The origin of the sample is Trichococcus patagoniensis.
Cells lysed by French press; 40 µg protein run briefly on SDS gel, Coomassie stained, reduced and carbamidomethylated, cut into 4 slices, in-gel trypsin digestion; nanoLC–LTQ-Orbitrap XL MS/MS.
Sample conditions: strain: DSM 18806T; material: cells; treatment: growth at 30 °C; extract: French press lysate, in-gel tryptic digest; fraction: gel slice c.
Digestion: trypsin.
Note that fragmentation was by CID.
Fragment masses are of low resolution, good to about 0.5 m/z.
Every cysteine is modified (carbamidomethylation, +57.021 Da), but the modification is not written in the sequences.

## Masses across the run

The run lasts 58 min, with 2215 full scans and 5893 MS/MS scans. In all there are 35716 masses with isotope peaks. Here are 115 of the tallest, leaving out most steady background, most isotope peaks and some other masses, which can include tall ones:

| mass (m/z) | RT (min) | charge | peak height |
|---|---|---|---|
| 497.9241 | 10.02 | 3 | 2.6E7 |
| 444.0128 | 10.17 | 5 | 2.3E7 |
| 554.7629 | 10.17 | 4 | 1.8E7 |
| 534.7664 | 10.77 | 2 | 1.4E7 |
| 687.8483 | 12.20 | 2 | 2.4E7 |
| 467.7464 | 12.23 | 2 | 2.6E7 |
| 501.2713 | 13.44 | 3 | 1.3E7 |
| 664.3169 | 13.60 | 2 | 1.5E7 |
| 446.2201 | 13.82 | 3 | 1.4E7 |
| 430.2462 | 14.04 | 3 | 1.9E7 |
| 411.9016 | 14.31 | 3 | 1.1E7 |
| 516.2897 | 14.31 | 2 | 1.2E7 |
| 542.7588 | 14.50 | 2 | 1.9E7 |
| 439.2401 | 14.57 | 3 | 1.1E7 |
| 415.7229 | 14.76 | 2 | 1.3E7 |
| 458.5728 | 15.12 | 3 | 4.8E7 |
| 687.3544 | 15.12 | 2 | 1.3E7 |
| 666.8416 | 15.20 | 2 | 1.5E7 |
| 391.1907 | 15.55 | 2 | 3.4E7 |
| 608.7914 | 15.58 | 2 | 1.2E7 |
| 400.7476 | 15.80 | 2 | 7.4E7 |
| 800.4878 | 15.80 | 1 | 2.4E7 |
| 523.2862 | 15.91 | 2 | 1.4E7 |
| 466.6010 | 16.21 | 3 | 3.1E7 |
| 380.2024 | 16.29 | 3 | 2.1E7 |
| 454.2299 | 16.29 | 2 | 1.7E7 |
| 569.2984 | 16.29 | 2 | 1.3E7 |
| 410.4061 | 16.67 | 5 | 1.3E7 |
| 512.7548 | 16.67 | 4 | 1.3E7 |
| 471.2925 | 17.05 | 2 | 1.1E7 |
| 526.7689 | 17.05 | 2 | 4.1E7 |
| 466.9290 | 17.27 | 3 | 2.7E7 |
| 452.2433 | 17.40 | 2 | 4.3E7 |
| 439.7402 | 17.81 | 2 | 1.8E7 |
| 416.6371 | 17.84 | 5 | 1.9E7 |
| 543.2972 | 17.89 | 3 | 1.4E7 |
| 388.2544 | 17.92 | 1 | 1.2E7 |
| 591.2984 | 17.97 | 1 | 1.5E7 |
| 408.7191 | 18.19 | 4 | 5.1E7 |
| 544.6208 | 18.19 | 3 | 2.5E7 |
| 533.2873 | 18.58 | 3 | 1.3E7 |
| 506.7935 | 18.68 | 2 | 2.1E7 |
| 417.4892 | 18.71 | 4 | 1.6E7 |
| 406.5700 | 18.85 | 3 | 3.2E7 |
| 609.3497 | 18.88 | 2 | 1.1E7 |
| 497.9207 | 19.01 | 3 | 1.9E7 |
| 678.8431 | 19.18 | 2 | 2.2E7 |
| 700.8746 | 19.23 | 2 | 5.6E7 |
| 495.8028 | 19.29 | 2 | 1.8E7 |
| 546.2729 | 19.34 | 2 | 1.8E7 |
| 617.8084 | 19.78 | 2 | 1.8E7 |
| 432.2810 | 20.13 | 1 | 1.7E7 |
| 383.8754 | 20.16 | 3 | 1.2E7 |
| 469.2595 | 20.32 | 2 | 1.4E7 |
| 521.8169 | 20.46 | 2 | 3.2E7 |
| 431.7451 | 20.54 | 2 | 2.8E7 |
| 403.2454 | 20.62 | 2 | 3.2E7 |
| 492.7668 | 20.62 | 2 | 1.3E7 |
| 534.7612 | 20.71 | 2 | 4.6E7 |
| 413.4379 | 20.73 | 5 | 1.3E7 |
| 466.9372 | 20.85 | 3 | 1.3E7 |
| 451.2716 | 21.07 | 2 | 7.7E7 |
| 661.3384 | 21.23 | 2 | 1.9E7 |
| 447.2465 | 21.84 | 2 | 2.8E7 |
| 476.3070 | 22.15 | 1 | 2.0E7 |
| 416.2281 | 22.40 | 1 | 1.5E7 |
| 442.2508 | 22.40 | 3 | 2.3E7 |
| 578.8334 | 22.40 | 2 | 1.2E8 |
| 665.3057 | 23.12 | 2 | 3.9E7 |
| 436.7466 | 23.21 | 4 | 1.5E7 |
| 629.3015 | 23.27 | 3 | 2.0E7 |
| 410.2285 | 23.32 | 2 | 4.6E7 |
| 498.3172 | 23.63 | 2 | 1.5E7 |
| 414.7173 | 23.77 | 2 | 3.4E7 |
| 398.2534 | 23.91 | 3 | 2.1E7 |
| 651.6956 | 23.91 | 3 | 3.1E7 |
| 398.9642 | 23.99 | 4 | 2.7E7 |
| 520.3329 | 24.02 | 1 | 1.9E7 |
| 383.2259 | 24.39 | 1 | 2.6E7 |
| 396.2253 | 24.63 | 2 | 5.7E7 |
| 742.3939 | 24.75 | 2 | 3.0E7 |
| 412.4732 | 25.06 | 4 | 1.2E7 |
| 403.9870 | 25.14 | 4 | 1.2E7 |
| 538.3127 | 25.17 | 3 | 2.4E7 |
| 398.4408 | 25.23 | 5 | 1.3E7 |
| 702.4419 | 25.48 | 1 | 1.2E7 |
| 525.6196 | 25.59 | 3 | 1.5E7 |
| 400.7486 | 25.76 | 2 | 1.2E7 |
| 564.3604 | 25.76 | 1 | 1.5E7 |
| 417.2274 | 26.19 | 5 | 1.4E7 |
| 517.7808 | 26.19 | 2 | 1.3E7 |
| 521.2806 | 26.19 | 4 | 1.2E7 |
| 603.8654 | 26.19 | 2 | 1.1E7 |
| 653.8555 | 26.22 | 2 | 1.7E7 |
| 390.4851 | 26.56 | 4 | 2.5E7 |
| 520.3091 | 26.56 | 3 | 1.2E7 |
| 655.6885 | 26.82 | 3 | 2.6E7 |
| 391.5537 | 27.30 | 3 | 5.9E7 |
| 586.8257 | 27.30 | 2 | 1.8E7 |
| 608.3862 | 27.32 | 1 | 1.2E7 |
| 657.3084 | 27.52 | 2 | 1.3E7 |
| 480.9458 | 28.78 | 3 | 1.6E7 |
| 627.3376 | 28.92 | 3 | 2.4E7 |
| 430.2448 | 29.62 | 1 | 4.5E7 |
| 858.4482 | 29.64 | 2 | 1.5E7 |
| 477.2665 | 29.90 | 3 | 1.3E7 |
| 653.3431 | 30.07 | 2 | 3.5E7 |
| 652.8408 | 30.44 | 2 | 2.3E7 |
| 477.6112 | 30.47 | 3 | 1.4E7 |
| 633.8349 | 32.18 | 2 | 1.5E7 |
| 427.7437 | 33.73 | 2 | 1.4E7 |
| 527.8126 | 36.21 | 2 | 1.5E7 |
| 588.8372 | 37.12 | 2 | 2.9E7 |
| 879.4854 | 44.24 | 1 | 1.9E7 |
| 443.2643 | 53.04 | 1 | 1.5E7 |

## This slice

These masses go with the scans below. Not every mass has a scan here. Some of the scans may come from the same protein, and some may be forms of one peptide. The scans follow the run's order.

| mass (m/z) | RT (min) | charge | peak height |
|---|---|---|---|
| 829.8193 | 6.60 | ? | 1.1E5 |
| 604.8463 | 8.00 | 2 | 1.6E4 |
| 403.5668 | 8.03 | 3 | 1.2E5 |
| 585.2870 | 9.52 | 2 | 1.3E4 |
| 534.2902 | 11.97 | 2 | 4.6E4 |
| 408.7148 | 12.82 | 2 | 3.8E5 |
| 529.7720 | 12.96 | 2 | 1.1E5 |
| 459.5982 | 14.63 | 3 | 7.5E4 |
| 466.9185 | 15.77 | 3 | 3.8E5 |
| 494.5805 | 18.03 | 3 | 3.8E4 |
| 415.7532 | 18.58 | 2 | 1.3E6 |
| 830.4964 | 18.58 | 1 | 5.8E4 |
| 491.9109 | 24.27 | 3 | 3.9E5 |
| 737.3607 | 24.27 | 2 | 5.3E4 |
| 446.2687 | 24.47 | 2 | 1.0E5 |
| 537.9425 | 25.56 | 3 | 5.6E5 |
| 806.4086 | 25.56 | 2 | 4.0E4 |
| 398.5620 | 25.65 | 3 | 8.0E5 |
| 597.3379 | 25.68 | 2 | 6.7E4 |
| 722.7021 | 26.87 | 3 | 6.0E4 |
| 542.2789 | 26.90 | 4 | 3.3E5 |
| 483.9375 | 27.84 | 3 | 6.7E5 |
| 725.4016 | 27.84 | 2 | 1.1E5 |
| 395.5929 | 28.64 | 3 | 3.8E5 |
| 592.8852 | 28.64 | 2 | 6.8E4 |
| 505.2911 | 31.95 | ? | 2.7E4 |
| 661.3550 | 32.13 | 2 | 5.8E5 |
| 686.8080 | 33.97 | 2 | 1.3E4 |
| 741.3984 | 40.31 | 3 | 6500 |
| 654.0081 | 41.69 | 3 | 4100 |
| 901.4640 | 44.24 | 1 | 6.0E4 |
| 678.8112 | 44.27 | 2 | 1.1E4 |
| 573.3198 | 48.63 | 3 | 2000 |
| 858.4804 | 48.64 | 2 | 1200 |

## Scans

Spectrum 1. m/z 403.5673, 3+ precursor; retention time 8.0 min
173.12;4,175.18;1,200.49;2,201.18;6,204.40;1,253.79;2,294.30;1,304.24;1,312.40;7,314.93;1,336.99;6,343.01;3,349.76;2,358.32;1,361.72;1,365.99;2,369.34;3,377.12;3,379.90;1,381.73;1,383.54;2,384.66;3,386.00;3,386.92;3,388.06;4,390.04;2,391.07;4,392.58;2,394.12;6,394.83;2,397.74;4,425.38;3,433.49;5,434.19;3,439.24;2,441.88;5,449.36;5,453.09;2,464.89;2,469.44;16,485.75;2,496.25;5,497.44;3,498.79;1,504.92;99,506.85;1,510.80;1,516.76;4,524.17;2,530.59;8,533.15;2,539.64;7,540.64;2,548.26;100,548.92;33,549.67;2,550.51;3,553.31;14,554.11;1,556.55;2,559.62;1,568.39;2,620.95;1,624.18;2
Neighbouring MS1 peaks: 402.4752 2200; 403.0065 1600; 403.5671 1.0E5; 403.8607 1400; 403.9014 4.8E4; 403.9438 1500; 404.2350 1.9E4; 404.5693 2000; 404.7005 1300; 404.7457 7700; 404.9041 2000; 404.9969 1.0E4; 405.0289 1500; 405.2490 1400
Matched peaks: y2 = 312.40 | y3 = 425.38 | y8(2+) = 469.44 | y9(2+) = 504.92 | y10(2+) = 548.26 | b2 = 201.18
Assignment: ISAANKQAIHR (prob. 99%)
From: Sugar-phosphatase (C8U37_12617, A0A2T5IAF7)

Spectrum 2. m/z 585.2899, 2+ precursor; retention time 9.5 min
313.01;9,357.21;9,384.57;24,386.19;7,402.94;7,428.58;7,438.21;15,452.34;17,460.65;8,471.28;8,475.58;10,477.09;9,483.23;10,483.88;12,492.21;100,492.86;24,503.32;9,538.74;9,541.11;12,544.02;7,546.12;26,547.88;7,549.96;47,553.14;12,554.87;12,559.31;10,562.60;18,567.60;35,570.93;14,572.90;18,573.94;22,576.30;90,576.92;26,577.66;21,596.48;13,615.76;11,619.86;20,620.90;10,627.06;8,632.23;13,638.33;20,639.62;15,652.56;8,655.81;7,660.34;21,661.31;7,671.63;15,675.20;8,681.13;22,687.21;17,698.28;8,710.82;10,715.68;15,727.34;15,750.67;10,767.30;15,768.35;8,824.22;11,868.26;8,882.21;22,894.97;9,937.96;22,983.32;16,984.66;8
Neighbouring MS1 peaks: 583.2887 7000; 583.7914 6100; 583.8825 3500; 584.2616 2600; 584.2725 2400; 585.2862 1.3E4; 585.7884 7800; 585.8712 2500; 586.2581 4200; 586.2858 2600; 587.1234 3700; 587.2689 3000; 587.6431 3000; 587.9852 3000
Matched peaks: y3 = 438.21 | y5 = 638.33 | y6 = 767.30 | y7 = 882.21 | y8 = 983.32 | y8(2+) = 492.21 | y9(2+) = 549.96 | b4 = 402.94 | parent-H2O(2+) = 576.30 | y6 isotope = 768.35
Assignment: ADTDETVYKK (prob. 99%)
From: Cof subfamily protein (Haloacid dehalogenase superfamily)/HAD superfamily hydrolase (TIGR01484 family) (C8U37_102174, A0A2T5IQH3)

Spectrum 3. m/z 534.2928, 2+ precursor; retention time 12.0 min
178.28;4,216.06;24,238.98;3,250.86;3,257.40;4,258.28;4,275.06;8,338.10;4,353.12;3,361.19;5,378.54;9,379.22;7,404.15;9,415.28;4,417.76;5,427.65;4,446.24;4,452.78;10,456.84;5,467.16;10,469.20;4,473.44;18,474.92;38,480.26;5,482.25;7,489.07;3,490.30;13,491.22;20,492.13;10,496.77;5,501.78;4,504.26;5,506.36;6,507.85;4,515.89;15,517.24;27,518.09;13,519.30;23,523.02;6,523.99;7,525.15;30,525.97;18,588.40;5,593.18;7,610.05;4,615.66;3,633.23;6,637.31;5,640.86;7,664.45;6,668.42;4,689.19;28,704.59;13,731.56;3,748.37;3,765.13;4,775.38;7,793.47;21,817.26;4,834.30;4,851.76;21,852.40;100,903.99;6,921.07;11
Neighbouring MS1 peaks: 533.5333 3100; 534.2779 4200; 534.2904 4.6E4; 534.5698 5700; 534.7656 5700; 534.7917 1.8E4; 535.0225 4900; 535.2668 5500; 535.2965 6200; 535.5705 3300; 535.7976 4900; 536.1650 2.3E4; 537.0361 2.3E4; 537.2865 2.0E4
Matched peaks: y2 = 275.06 | y3 = 404.15 | y4 = 474.92 | y5 = 588.40 | y6 = 689.19 | y7 = 852.40 | b2 = 216.06 | b3 = 379.22 | b4 = 480.26 | b5 = 593.18 | b6 = 664.45 | b7 = 793.47 | y7-H2O = 834.30 | b3-H2O = 361.19 | b7-H2O = 775.38 | parent-H2O(2+) = 525.15
Assignment: SKYTLAEQK (prob. 99%)
From: PTS system fructose-specific IIC component (C8U37_111113, A0A2T5IJM3)

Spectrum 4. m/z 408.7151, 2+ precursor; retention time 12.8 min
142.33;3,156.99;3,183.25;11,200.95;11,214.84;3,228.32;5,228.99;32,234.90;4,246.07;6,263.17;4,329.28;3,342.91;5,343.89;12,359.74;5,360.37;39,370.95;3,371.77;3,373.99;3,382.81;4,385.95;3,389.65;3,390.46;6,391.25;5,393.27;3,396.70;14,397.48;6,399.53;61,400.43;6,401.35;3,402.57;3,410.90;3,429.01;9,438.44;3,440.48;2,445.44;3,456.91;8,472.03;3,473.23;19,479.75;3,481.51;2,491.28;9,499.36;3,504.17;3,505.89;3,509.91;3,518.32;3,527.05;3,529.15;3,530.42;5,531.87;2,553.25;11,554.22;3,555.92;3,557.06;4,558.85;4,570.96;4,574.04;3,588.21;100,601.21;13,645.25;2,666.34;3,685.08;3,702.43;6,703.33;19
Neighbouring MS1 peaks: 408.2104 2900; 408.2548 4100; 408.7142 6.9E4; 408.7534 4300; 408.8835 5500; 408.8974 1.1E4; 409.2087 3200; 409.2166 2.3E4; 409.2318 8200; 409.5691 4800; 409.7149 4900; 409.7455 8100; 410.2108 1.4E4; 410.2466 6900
Matched peaks: y2 = 246.07 | y3 = 360.37 | y4 = 473.23 | y5 = 588.21 | y6 = 703.33 | b2 = 228.99 | b3 = 343.89 | b5-H2O = 553.25 | a2 = 200.95 | parent-H2O(2+) = 399.53
Assignment: LDDINAR (prob. 98%)
From: ATP phosphoribosyltransferase (hisG, A0A2T5IDA8)

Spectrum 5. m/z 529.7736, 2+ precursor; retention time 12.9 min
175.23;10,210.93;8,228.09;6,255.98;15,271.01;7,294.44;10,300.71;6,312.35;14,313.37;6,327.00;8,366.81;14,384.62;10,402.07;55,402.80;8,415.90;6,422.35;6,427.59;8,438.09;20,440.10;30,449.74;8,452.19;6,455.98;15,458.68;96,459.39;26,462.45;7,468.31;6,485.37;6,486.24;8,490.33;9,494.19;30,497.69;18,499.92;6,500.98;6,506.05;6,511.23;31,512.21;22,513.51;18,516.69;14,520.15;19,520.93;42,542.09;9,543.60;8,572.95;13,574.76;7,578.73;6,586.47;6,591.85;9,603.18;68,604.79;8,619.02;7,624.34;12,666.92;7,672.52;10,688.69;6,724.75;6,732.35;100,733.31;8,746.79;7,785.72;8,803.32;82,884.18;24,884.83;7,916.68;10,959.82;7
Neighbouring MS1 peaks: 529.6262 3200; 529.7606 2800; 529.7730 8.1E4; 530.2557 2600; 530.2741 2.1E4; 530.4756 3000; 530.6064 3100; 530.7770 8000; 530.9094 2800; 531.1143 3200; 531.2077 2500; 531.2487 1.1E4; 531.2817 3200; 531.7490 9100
Matched peaks: y1 = 175.23 | y3 = 440.10 | y4 = 603.18 | y5 = 732.35 | y5(2+) = 366.81 | y6 = 803.32 | y6(2+) = 402.07 | y7(2+) = 458.68 | y8(2+) = 494.19 | b3 = 255.98 | b4 = 327.00 | b5 = 455.98 | b6 = 619.02 | b8 = 884.18 | b5-H2O = 438.09 | a3 = 228.09 | parent-H2O(2+) = 520.93 | y5 isotope = 733.31
Assignment: AALAEYQHR (prob. 99%)
From: Isoprenyl transferase (C8U37_10911, A0A2T5IKA1)

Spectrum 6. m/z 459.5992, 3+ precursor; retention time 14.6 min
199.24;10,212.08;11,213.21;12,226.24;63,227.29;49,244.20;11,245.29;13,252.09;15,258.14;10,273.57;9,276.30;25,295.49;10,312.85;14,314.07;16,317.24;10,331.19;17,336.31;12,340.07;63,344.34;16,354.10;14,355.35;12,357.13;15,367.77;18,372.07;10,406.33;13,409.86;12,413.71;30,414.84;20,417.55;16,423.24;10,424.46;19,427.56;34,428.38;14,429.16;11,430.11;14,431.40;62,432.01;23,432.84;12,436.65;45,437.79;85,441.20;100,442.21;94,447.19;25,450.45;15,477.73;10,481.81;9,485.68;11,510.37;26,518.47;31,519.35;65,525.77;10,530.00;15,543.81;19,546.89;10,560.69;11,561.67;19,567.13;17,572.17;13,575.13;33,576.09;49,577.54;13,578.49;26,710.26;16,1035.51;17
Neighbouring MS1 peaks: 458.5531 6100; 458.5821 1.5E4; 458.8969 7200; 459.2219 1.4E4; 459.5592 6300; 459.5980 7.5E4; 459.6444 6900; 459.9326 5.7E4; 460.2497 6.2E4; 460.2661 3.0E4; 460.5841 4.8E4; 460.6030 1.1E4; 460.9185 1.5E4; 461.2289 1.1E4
Matched peaks: no ion series assigned
Assignment: unassigned

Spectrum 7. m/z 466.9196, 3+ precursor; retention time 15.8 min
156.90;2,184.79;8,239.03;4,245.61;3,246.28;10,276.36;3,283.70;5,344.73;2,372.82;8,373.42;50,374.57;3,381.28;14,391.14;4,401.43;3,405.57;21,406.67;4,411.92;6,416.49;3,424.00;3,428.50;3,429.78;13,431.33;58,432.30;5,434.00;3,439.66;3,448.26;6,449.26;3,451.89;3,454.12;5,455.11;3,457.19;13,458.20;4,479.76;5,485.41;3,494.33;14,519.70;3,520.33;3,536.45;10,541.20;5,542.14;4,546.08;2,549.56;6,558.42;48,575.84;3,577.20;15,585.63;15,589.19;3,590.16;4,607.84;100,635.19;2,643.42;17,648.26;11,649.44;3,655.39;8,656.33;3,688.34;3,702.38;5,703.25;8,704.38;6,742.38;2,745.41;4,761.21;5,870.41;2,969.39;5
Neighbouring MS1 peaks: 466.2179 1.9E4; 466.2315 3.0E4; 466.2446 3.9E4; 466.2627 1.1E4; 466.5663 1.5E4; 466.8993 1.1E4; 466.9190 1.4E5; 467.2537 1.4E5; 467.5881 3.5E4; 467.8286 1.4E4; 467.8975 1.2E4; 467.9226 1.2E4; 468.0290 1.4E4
Matched peaks: y8(2+) = 429.78 | y9(2+) = 494.33 | y10(2+) = 558.42 | y11(2+) = 607.84 | y11(3+) = 405.57 | y12(2+) = 643.42 | b2 = 184.79 | b4 = 411.92 | b10(2+) = 519.70 | b11(2+) = 577.20
Assignment: LAVQEGINRGDAR (prob. 99%)
From: Trk system potassium uptake protein TrkH (C8U37_11843, A0A2T5IEH1)

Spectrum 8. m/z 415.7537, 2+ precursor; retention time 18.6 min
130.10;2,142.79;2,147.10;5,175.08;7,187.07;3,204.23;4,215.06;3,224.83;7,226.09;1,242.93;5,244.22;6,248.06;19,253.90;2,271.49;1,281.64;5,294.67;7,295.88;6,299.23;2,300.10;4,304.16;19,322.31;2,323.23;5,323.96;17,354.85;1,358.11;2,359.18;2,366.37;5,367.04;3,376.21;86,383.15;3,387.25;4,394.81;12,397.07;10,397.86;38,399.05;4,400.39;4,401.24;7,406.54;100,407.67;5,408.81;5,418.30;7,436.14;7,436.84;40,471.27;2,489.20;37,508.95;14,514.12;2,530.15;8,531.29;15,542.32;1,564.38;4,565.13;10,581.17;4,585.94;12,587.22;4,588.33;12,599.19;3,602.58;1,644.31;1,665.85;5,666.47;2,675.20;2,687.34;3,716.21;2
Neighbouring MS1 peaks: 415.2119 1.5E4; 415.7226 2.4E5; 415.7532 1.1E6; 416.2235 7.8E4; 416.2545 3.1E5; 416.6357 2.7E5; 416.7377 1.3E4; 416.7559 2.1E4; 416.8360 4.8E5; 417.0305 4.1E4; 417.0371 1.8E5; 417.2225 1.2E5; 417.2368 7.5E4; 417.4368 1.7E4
Matched peaks: y1 = 147.10 | y2 = 248.06 | y3 = 376.21 | y4 = 489.20 | y5 = 588.33 | b2 = 242.93 | y1-NH3 = 130.10 | y3-NH3 = 359.18 | y4-H2O = 471.27 | b3-H2O = 323.96 | b5-H2O = 565.13 | b6-H2O = 666.47 | a2 = 215.06 | parent-H2O(2+) = 406.54
Assignment: ELVIQTK (prob. 85%) or other (prob. 15%)
From: ATP phosphoribosyltransferase (hisG, A0A2T5IDA8)

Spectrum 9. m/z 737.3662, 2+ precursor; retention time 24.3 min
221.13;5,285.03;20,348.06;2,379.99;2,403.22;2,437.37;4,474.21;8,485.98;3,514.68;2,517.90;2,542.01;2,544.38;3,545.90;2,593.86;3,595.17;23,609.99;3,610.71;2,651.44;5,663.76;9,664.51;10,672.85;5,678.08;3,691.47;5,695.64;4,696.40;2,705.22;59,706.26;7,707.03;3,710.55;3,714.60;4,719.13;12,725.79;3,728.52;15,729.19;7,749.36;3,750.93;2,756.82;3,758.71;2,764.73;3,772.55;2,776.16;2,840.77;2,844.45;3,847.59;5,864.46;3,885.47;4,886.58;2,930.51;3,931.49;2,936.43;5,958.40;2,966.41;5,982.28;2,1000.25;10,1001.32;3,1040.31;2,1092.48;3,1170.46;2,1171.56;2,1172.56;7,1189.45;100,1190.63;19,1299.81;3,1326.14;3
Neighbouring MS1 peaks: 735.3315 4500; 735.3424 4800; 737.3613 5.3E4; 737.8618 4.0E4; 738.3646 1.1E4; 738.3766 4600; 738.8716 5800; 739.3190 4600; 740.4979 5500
Matched peaks: y4 = 474.21 | y7 = 864.46 | y9 = 1092.48 | y10 = 1189.45 | y10(2+) = 595.17 | y11(2+) = 663.76 | b2 = 285.03 | b5 = 609.99 | b8 = 1000.25 | b10 = 1170.46 | y10-H2O = 1171.56 | y10-NH3 = 1172.56 | b8-H2O = 982.28 | b9-NH3 = 1040.31 | parent-H2O(2+) = 728.52 | b8 isotope = 1001.32 | y10 isotope = 1190.63
Assignment: M[+15.9949]HPEVNYIGIER (prob. 99%)
From: tRNA (guanine-N(7)-)-methyltransferase (trmB, A0A2T5IQW2)

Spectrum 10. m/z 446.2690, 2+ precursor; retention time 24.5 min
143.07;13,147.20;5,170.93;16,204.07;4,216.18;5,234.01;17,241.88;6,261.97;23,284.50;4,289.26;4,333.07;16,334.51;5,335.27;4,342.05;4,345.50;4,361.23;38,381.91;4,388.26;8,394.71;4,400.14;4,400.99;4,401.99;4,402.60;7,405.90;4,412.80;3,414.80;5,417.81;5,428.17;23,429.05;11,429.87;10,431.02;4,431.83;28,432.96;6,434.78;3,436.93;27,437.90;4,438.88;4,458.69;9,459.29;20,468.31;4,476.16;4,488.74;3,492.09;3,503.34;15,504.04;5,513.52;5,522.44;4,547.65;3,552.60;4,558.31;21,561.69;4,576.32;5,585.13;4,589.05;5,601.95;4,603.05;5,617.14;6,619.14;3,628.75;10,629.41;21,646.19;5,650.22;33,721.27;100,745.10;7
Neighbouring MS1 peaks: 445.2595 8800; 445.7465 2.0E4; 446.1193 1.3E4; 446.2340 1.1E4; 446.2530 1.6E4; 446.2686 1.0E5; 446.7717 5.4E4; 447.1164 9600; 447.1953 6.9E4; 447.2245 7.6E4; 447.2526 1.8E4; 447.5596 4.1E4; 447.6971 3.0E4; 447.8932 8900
Matched peaks: y3 = 388.26 | y4 = 503.34 | y5 = 650.22 | y6 = 721.27 | y6(2+) = 361.23 | b2 = 170.93 | b3 = 241.88 | b5 = 504.04 | b6 = 617.14 | a2 = 143.07 | parent-H2O(2+) = 436.93
Assignment: GIAFDLKK (prob. 99%)
From: BglG family transcriptional antiterminator (C8U37_10494, A0A2T5INR0)

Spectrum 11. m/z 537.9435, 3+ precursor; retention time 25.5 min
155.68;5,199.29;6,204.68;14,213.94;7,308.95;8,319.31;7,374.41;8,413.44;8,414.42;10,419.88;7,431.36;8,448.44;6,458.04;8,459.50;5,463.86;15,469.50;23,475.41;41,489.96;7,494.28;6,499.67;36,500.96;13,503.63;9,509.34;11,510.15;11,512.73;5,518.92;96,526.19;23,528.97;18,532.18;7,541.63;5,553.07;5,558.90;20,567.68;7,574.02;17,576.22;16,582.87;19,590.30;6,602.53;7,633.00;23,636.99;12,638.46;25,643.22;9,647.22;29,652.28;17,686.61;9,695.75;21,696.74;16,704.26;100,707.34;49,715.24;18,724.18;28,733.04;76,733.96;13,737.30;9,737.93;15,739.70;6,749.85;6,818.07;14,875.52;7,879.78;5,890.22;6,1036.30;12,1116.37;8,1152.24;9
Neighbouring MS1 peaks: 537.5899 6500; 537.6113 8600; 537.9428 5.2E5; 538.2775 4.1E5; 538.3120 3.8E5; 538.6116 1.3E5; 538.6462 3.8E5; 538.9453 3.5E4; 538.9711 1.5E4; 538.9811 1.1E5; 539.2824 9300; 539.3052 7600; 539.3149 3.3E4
Matched peaks: y6 = 590.30 | y10(2+) = 518.92 | y11(2+) = 582.87 | y12(2+) = 647.22 | y13(2+) = 704.26 | y14(2+) = 733.04 | b3 = 319.31 | b11(2+) = 633.00 | y11-H2O(2+) = 574.02 | y12-H2O(2+) = 638.46 | b12-H2O(2+) = 652.28 | b5 or b10(2+) = 576.22 | parent-H2O(3+) = 532.18
Assignment: FGNEQPIHVEIGSGK (prob. 99%)
From: tRNA (guanine-N(7)-)-methyltransferase (trmB, A0A2T5IQW2)

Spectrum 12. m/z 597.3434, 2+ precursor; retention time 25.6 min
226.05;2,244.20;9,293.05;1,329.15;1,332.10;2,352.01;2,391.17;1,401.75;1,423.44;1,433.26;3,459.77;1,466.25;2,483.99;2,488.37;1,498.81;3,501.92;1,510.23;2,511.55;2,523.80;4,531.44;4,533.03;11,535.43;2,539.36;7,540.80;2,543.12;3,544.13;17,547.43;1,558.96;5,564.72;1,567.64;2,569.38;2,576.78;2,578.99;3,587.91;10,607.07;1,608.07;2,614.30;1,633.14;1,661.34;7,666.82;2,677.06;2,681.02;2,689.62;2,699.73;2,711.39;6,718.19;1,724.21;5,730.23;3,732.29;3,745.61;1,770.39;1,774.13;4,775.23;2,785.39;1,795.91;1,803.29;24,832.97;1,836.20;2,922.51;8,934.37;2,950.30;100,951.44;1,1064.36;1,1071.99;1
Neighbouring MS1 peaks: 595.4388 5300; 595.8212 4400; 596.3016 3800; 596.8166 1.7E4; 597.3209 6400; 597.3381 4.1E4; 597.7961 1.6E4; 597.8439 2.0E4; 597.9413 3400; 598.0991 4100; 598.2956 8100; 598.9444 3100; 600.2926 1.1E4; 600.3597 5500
Matched peaks: y2 = 244.20 | y5 = 533.03 | y9(2+) = 540.80 | b3 = 433.26 | b5 = 661.34 | b6 = 732.29 | b7 = 803.29 | b8 = 950.30 | a8 = 922.51 | parent-H2O(2+) = 587.91 | b8 isotope = 951.44
Assignment: IYRVEAAFPK (prob. 99%)
From: tRNA (guanine-N(7)-)-methyltransferase (trmB, A0A2T5IQW2)

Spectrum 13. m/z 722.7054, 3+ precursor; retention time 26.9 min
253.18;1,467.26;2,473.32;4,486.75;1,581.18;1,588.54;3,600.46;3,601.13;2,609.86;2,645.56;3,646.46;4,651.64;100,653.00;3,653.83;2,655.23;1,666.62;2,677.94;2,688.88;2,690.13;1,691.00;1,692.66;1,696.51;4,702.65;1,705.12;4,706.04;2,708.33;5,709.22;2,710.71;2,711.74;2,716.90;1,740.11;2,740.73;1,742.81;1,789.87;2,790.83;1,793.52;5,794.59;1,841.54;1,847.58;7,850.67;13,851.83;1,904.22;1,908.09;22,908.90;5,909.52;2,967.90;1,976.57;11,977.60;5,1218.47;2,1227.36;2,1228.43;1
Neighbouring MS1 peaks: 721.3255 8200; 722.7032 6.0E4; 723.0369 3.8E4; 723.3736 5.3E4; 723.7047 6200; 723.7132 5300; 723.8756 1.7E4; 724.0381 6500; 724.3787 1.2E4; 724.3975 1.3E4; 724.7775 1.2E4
Matched peaks: y4 = 473.32 | y10(2+) = 600.46 | y12(2+) = 708.33 | y14(2+) = 793.52 | y15(2+) = 850.67 | y16(2+) = 908.09 | y17(2+) = 976.57 | y17(3+) = 651.64 | b14(2+) = 789.87 | b15(2+) = 847.58
Assignment: TLHDNGLSEQVRLDDINAR (prob. 99%)
From: ATP phosphoribosyltransferase (hisG, A0A2T5IDA8)

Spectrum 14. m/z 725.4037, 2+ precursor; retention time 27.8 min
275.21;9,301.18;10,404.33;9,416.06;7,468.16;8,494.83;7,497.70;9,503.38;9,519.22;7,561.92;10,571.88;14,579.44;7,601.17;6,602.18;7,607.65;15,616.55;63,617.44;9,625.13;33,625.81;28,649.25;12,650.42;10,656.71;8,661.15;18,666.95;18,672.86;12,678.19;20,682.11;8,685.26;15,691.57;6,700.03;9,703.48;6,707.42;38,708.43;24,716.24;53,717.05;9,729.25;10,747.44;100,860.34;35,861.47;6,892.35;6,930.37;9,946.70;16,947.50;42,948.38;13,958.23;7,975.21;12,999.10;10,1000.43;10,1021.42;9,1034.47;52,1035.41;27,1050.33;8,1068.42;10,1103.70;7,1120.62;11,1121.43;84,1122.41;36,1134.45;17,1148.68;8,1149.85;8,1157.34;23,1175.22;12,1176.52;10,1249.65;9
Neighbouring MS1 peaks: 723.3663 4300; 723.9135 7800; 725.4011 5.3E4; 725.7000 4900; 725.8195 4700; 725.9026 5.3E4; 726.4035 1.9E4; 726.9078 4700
Matched peaks: y2 = 275.21 | y3 = 404.33 | y6 = 747.44 | y7 = 860.34 | y8 = 947.50 | y9 = 1034.47 | y10 = 1121.43 | y11 = 1249.65 | y11(2+) = 625.13 | y12(2+) = 682.11 | b4 = 416.06 | b7 = 703.48 | y6-H2O = 729.25 | y10-H2O = 1103.70 | b7-H2O = 685.26 | b11-H2O = 1157.34 | a3 = 301.18 | y4 or b5 = 503.38 | b9-NH3 or y8-NH3 = 930.37 | parent-H2O(2+) = 716.24 | y7 isotope = 861.47 | y8 isotope = 948.38 | y9 isotope = 1035.41 | y10 isotope = 1122.41
Assignment: SLQSSSLPFVEKK (prob. 99%)
From: Sugar-phosphatase (C8U37_12617, A0A2T5IAF7)

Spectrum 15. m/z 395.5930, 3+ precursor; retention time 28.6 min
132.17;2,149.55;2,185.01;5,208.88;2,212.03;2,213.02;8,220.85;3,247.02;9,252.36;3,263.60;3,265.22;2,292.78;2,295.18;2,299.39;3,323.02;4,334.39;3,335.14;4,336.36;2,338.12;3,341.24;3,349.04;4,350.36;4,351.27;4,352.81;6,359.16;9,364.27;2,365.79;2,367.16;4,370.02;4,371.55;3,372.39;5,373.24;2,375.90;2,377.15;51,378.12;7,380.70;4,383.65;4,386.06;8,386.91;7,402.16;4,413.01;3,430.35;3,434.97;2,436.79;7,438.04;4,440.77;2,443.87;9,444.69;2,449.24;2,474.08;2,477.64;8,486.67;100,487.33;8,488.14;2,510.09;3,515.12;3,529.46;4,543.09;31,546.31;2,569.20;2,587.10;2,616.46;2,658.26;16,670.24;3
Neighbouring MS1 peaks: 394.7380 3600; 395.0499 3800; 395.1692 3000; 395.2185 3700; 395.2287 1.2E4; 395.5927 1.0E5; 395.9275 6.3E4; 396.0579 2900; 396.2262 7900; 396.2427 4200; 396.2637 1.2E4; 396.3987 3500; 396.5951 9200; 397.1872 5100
Matched peaks: y9(2+) = 486.67 | y10(2+) = 543.09
Assignment: VLLDKTIALAK (prob. 99%)
From: Aspartate racemase (C8U37_101107, A0A2T5IR19)

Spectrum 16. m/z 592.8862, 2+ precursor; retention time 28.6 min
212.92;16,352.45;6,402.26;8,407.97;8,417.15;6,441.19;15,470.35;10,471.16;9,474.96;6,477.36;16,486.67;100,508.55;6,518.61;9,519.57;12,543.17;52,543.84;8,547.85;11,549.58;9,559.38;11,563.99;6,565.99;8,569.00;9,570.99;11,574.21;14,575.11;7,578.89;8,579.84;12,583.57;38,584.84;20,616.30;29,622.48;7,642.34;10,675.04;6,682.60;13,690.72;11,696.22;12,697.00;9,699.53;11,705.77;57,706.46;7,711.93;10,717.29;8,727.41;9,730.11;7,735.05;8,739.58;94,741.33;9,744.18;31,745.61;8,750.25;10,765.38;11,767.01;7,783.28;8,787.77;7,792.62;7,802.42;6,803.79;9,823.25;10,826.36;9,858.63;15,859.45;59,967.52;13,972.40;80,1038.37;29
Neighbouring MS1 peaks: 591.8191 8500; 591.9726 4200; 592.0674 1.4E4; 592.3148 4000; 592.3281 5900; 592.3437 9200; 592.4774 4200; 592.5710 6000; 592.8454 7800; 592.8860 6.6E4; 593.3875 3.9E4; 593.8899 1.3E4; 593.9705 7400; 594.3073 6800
Matched peaks: y4 = 402.26 | y6 = 616.30 | y7 = 744.18 | y8 = 859.45 | y9 = 972.40 | y9(2+) = 486.67 | y10(2+) = 543.17 | b2 = 212.92 | b4 = 441.19 | b7 = 783.28 | b9 = 967.52 | b10 = 1038.37 | y7-NH3 = 727.41 | b7-H2O = 765.38 | parent-H2O(2+) = 583.57
Assignment: VLLDKTIALAK (prob. 99%)
From: Aspartate racemase (C8U37_101107, A0A2T5IR19)

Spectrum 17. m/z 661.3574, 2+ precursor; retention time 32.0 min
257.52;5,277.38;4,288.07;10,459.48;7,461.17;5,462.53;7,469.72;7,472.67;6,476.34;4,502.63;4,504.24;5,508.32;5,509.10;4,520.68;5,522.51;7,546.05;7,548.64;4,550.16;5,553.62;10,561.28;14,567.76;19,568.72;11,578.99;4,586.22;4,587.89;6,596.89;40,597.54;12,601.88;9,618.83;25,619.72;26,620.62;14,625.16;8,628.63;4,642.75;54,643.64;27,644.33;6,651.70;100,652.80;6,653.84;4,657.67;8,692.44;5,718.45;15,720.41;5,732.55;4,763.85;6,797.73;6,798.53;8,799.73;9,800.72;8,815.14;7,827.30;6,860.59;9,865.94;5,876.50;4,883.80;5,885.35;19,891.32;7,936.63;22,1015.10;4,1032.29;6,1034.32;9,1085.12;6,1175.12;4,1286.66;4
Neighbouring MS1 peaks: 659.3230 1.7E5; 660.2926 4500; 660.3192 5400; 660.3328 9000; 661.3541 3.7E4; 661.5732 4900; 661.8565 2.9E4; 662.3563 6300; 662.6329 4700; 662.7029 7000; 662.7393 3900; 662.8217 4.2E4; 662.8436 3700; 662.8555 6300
Matched peaks: y4 = 522.51 | y5 = 619.72 | y6 = 732.55 | y5 isotope = 620.62
Assignment: SLQSSSLPFVEK (prob. 90%)
From: Sugar-phosphatase (C8U37_12617, A0A2T5IAF7)

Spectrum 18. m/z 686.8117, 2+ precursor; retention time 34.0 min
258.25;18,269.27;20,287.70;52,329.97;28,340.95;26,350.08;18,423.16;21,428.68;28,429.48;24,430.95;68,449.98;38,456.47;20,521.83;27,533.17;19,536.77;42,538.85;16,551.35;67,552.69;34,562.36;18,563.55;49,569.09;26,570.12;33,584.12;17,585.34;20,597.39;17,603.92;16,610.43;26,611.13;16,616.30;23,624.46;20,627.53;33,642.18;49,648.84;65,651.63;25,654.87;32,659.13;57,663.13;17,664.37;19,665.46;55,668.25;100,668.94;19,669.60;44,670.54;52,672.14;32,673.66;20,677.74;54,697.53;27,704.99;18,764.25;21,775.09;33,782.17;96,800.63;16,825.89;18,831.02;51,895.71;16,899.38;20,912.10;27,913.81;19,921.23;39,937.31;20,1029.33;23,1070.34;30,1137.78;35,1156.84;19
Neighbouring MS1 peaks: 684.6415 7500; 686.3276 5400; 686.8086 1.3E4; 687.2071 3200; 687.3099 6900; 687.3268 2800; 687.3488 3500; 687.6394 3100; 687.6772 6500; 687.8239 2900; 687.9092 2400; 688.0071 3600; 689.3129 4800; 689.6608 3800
Matched peaks: y3 = 423.16 | y6 = 782.17 | y8(2+) = 521.83 | y6-H2O = 764.25 | parent-H2O(2+) = 677.74
Assignment: SQDFLMEVM[+15.9949]EK (prob. 85%) or other (prob. 15%)
From: Cof subfamily protein (Haloacid dehalogenase superfamily)/HAD superfamily hydrolase (TIGR01484 family) (C8U37_102174, A0A2T5IQH3)

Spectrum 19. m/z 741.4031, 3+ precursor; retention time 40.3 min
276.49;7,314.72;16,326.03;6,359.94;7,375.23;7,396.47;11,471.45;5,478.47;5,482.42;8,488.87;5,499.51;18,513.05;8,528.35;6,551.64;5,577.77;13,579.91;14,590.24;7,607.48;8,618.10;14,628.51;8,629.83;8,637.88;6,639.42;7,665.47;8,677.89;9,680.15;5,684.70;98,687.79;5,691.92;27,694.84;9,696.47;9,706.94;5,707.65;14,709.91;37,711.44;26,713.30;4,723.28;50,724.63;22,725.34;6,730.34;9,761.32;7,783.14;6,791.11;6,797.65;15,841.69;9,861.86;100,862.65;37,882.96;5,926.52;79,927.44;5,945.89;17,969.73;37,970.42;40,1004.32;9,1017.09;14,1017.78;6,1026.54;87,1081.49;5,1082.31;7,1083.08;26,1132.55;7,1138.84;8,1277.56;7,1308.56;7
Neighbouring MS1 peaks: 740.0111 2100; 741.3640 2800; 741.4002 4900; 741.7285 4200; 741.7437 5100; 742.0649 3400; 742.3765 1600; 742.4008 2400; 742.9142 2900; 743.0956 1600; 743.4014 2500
Matched peaks: y5 = 513.05 | y6 = 628.51 | y6(2+) = 314.72 | y13(2+) = 707.65 | y16(2+) = 861.86 | y17(2+) = 926.52 | y17(3+) = 618.10 | y18(2+) = 970.42 | y19(2+) = 1026.54 | y19(3+) = 684.70 | b7 = 696.47 | b12 = 1277.56 | b12(2+) = 639.42
Assignment: AVLSEPVLTETHGFIDAPIGR (prob. 99%)
From: Pseudouridine synthase (C8U37_10181, A0A2T5IR14)

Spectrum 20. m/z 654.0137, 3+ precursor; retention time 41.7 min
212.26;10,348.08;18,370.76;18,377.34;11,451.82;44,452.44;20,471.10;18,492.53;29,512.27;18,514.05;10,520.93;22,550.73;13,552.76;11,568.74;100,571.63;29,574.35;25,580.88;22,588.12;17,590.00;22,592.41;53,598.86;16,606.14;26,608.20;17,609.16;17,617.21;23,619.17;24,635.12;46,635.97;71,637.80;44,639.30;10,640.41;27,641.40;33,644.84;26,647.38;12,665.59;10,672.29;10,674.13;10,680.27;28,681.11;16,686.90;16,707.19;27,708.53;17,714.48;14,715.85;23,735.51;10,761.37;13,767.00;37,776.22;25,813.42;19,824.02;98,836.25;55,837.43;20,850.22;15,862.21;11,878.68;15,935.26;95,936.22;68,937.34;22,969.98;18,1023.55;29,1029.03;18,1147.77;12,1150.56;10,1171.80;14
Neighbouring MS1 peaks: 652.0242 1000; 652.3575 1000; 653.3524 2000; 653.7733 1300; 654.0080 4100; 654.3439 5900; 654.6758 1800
Matched peaks: y7 = 767.00 | y8 = 824.02 | y11(2+) = 574.35 | y17(2+) = 862.21 | b10(2+) = 512.27 | b11(2+) = 568.74 | b16(2+) = 850.22 | b17(2+) = 878.68 | b12-H2O(2+) = 588.12
Assignment: VHFTSIGAPLLGDDLYGGK (prob. 90%)
From: Pseudouridine synthase (C8U37_10181, A0A2T5IR14)

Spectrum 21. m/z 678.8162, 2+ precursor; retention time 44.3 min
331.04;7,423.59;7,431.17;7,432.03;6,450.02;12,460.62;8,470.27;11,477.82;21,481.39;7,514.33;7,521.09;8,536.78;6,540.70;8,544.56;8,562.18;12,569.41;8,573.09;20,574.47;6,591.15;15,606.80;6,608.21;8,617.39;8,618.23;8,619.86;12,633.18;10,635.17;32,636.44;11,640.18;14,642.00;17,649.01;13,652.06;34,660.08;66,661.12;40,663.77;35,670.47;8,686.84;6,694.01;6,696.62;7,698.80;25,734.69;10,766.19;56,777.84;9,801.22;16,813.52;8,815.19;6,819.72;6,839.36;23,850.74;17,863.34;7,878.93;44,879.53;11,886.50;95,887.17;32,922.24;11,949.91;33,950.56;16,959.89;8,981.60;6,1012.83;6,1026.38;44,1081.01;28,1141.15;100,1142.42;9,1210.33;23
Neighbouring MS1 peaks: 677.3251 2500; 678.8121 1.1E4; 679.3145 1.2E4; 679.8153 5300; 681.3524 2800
Matched peaks: y5 = 635.17 | y6 = 766.19 | y8 = 1026.38 | b3 = 331.04 | b5 = 591.15 | b10 = 1210.33 | y5-NH3 = 618.23 | y9-H2O(2+) = 562.18 | b5-H2O = 573.09 | a4 = 450.02 | a8 = 922.24
Assignment: SQDFLMEVMEK (prob. 99%)
From: Cof subfamily protein (Haloacid dehalogenase superfamily)/HAD superfamily hydrolase (TIGR01484 family) (C8U37_102174, A0A2T5IQH3)

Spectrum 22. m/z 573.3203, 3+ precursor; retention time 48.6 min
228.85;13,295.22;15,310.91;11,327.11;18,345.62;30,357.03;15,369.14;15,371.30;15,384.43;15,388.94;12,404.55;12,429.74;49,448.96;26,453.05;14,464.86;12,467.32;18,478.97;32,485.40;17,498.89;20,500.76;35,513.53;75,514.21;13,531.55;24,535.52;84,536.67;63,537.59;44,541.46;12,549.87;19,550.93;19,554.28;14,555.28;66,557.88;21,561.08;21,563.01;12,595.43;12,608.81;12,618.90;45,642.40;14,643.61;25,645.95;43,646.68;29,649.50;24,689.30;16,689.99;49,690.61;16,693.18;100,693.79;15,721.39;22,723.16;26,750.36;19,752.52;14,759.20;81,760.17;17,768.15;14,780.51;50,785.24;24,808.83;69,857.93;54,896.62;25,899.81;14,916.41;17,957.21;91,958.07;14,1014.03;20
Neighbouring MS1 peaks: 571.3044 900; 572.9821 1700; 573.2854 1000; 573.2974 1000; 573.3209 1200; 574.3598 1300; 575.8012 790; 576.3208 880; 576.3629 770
Matched peaks: y6 = 645.95 | y9(2+) = 464.86 | y10(2+) = 513.53 | y15(2+) = 808.83 | b5 = 618.90 | b6 = 689.99 | b9 = 957.21 | b9(2+) = 478.97 | b10(2+) = 535.52 | b13(2+) = 693.18 | b15(2+) = 785.24 | y8(2+) or b8(2+) = 429.74 | y7 or y14(2+) = 759.20 | b9 isotope = 958.07
Assignment: VVFCIAPAVLDEAIAK isolated at M+2 (prob. 99%)
From: Sugar-phosphatase (C8U37_12617, A0A2T5IAF7)

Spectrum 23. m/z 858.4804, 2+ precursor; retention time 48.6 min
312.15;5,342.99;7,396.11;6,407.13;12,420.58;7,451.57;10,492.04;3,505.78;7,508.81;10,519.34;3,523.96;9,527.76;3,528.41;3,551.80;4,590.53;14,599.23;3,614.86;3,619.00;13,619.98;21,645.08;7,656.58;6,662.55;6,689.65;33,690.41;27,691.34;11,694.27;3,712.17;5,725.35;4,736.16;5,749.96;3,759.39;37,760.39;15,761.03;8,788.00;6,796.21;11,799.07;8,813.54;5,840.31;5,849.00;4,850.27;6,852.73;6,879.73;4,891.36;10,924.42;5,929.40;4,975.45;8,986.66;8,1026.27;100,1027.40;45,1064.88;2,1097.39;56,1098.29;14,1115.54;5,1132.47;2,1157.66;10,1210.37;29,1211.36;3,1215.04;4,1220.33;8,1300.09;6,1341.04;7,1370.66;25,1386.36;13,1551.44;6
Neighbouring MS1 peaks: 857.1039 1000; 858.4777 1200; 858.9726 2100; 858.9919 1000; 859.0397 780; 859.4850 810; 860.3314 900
Matched peaks: y10 = 1026.27 | y11 = 1097.39 | y12 = 1210.37 | y13 = 1370.66 | b5 = 619.00 | y7 or y14(2+) = 759.39 | y10 isotope = 1027.40 | y11 isotope = 1098.29 | y12 isotope = 1211.36
Assignment: VVFCIAPAVLDEAIAK (prob. 90%)
From: Sugar-phosphatase (C8U37_12617, A0A2T5IAF7)

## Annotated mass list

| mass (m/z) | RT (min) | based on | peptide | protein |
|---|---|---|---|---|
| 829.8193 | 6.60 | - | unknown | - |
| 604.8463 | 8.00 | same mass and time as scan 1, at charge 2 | ISAANKQAIHR | Sugar-phosphatase (A0A2T5IAF7) |
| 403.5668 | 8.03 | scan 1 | ISAANKQAIHR | Sugar-phosphatase (A0A2T5IAF7) |
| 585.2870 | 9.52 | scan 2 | ADTDETVYKK | Cof subfamily protein (Haloacid dehalogenase superfamily)/HAD superfamily hydrolase (TIGR01484 family) (A0A2T5IQH3) |
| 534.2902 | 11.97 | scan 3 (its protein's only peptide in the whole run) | SKYTLAEQK | PTS system fructose-specific IIC component (A0A2T5IJM3) (rests on one peptide) |
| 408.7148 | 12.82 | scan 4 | LDDINAR | hisG |
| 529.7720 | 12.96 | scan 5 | AALAEYQHR | Isoprenyl transferase (A0A2T5IKA1) |
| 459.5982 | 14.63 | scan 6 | unknown | - |
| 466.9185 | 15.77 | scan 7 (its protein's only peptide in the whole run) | LAVQEGINRGDAR | Trk system potassium uptake protein TrkH (A0A2T5IEH1) (rests on one peptide) |
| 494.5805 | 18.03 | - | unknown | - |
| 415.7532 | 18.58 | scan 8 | ELVIQTK | hisG |
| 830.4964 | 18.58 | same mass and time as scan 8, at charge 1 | ELVIQTK | hisG |
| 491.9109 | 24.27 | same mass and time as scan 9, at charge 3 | M[+15.9949]HPEVNYIGIER | trmB |
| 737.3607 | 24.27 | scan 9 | M[+15.9949]HPEVNYIGIER | trmB |
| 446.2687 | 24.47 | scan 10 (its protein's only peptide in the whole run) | GIAFDLKK | BglG family transcriptional antiterminator (A0A2T5INR0) (rests on one peptide) |
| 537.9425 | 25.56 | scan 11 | FGNEQPIHVEIGSGK | trmB |
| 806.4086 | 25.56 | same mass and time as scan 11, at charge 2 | FGNEQPIHVEIGSGK | trmB |
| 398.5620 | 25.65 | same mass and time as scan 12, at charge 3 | IYRVEAAFPK | trmB |
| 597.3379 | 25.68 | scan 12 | IYRVEAAFPK | trmB |
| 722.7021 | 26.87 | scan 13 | TLHDNGLSEQVRLDDINAR | hisG |
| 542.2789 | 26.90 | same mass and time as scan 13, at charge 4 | TLHDNGLSEQVRLDDINAR | hisG |
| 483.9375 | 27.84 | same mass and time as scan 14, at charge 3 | SLQSSSLPFVEKK | Sugar-phosphatase (A0A2T5IAF7) |
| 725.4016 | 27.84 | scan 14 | SLQSSSLPFVEKK | Sugar-phosphatase (A0A2T5IAF7) |
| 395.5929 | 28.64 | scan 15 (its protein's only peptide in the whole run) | VLLDKTIALAK | Aspartate racemase (A0A2T5IR19) (rests on one peptide) |
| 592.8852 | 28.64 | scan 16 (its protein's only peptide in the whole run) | VLLDKTIALAK | Aspartate racemase (A0A2T5IR19) (rests on one peptide) |
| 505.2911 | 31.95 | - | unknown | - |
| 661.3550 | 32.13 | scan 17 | SLQSSSLPFVEK | Sugar-phosphatase (A0A2T5IAF7) |
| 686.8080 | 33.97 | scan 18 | SQDFLMEVM[+15.9949]EK | Cof subfamily protein (Haloacid dehalogenase superfamily)/HAD superfamily hydrolase (TIGR01484 family) (A0A2T5IQH3) |
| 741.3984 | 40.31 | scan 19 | AVLSEPVLTETHGFIDAPIGR | Pseudouridine synthase (A0A2T5IR14) |
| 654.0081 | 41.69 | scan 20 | VHFTSIGAPLLGDDLYGGK | Pseudouridine synthase (A0A2T5IR14) |
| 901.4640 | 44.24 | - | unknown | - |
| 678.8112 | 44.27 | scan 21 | SQDFLMEVMEK | Cof subfamily protein (Haloacid dehalogenase superfamily)/HAD superfamily hydrolase (TIGR01484 family) (A0A2T5IQH3) |
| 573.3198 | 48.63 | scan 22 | VVFCIAPAVLDEAIAK isolated at M+2 | Sugar-phosphatase (A0A2T5IAF7) |
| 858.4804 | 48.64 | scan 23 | VVFCIAPAVLDEAIAK | Sugar-phosphatase (A0A2T5IAF7) |

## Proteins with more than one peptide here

- Scans 1, 14, 17, 22 and 23: 4 peptides of Sugar-phosphatase (C8U37_12617, A0A2T5IAF7). These scans cover residues 20-30, 129-141 and 154-169 of its 270 residues.
- Scans 2, 18 and 21: 2 peptides of Cof subfamily protein (Haloacid dehalogenase superfamily)/HAD superfamily hydrolase (TIGR01484 family) (C8U37_102174, A0A2T5IQH3). These scans cover residues 83-92 and 189-199 of its 277 residues.
- Scans 4, 8 and 13: 3 peptides of ATP phosphoribosyltransferase (hisG, A0A2T5IDA8). These scans cover residues 37-43 and 157-175 of its 205 residues.
- Scans 9, 11 and 12: 3 peptides of tRNA (guanine-N(7)-)-methyltransferase (trmB, A0A2T5IQW2). These scans cover residues 35-49, 59-70 and 204-213 of its 221 residues.
- Scans 19 and 20: 2 peptides of Pseudouridine synthase (C8U37_10181, A0A2T5IR14). These scans cover residues 168-188 and 235-253 of its 309 residues.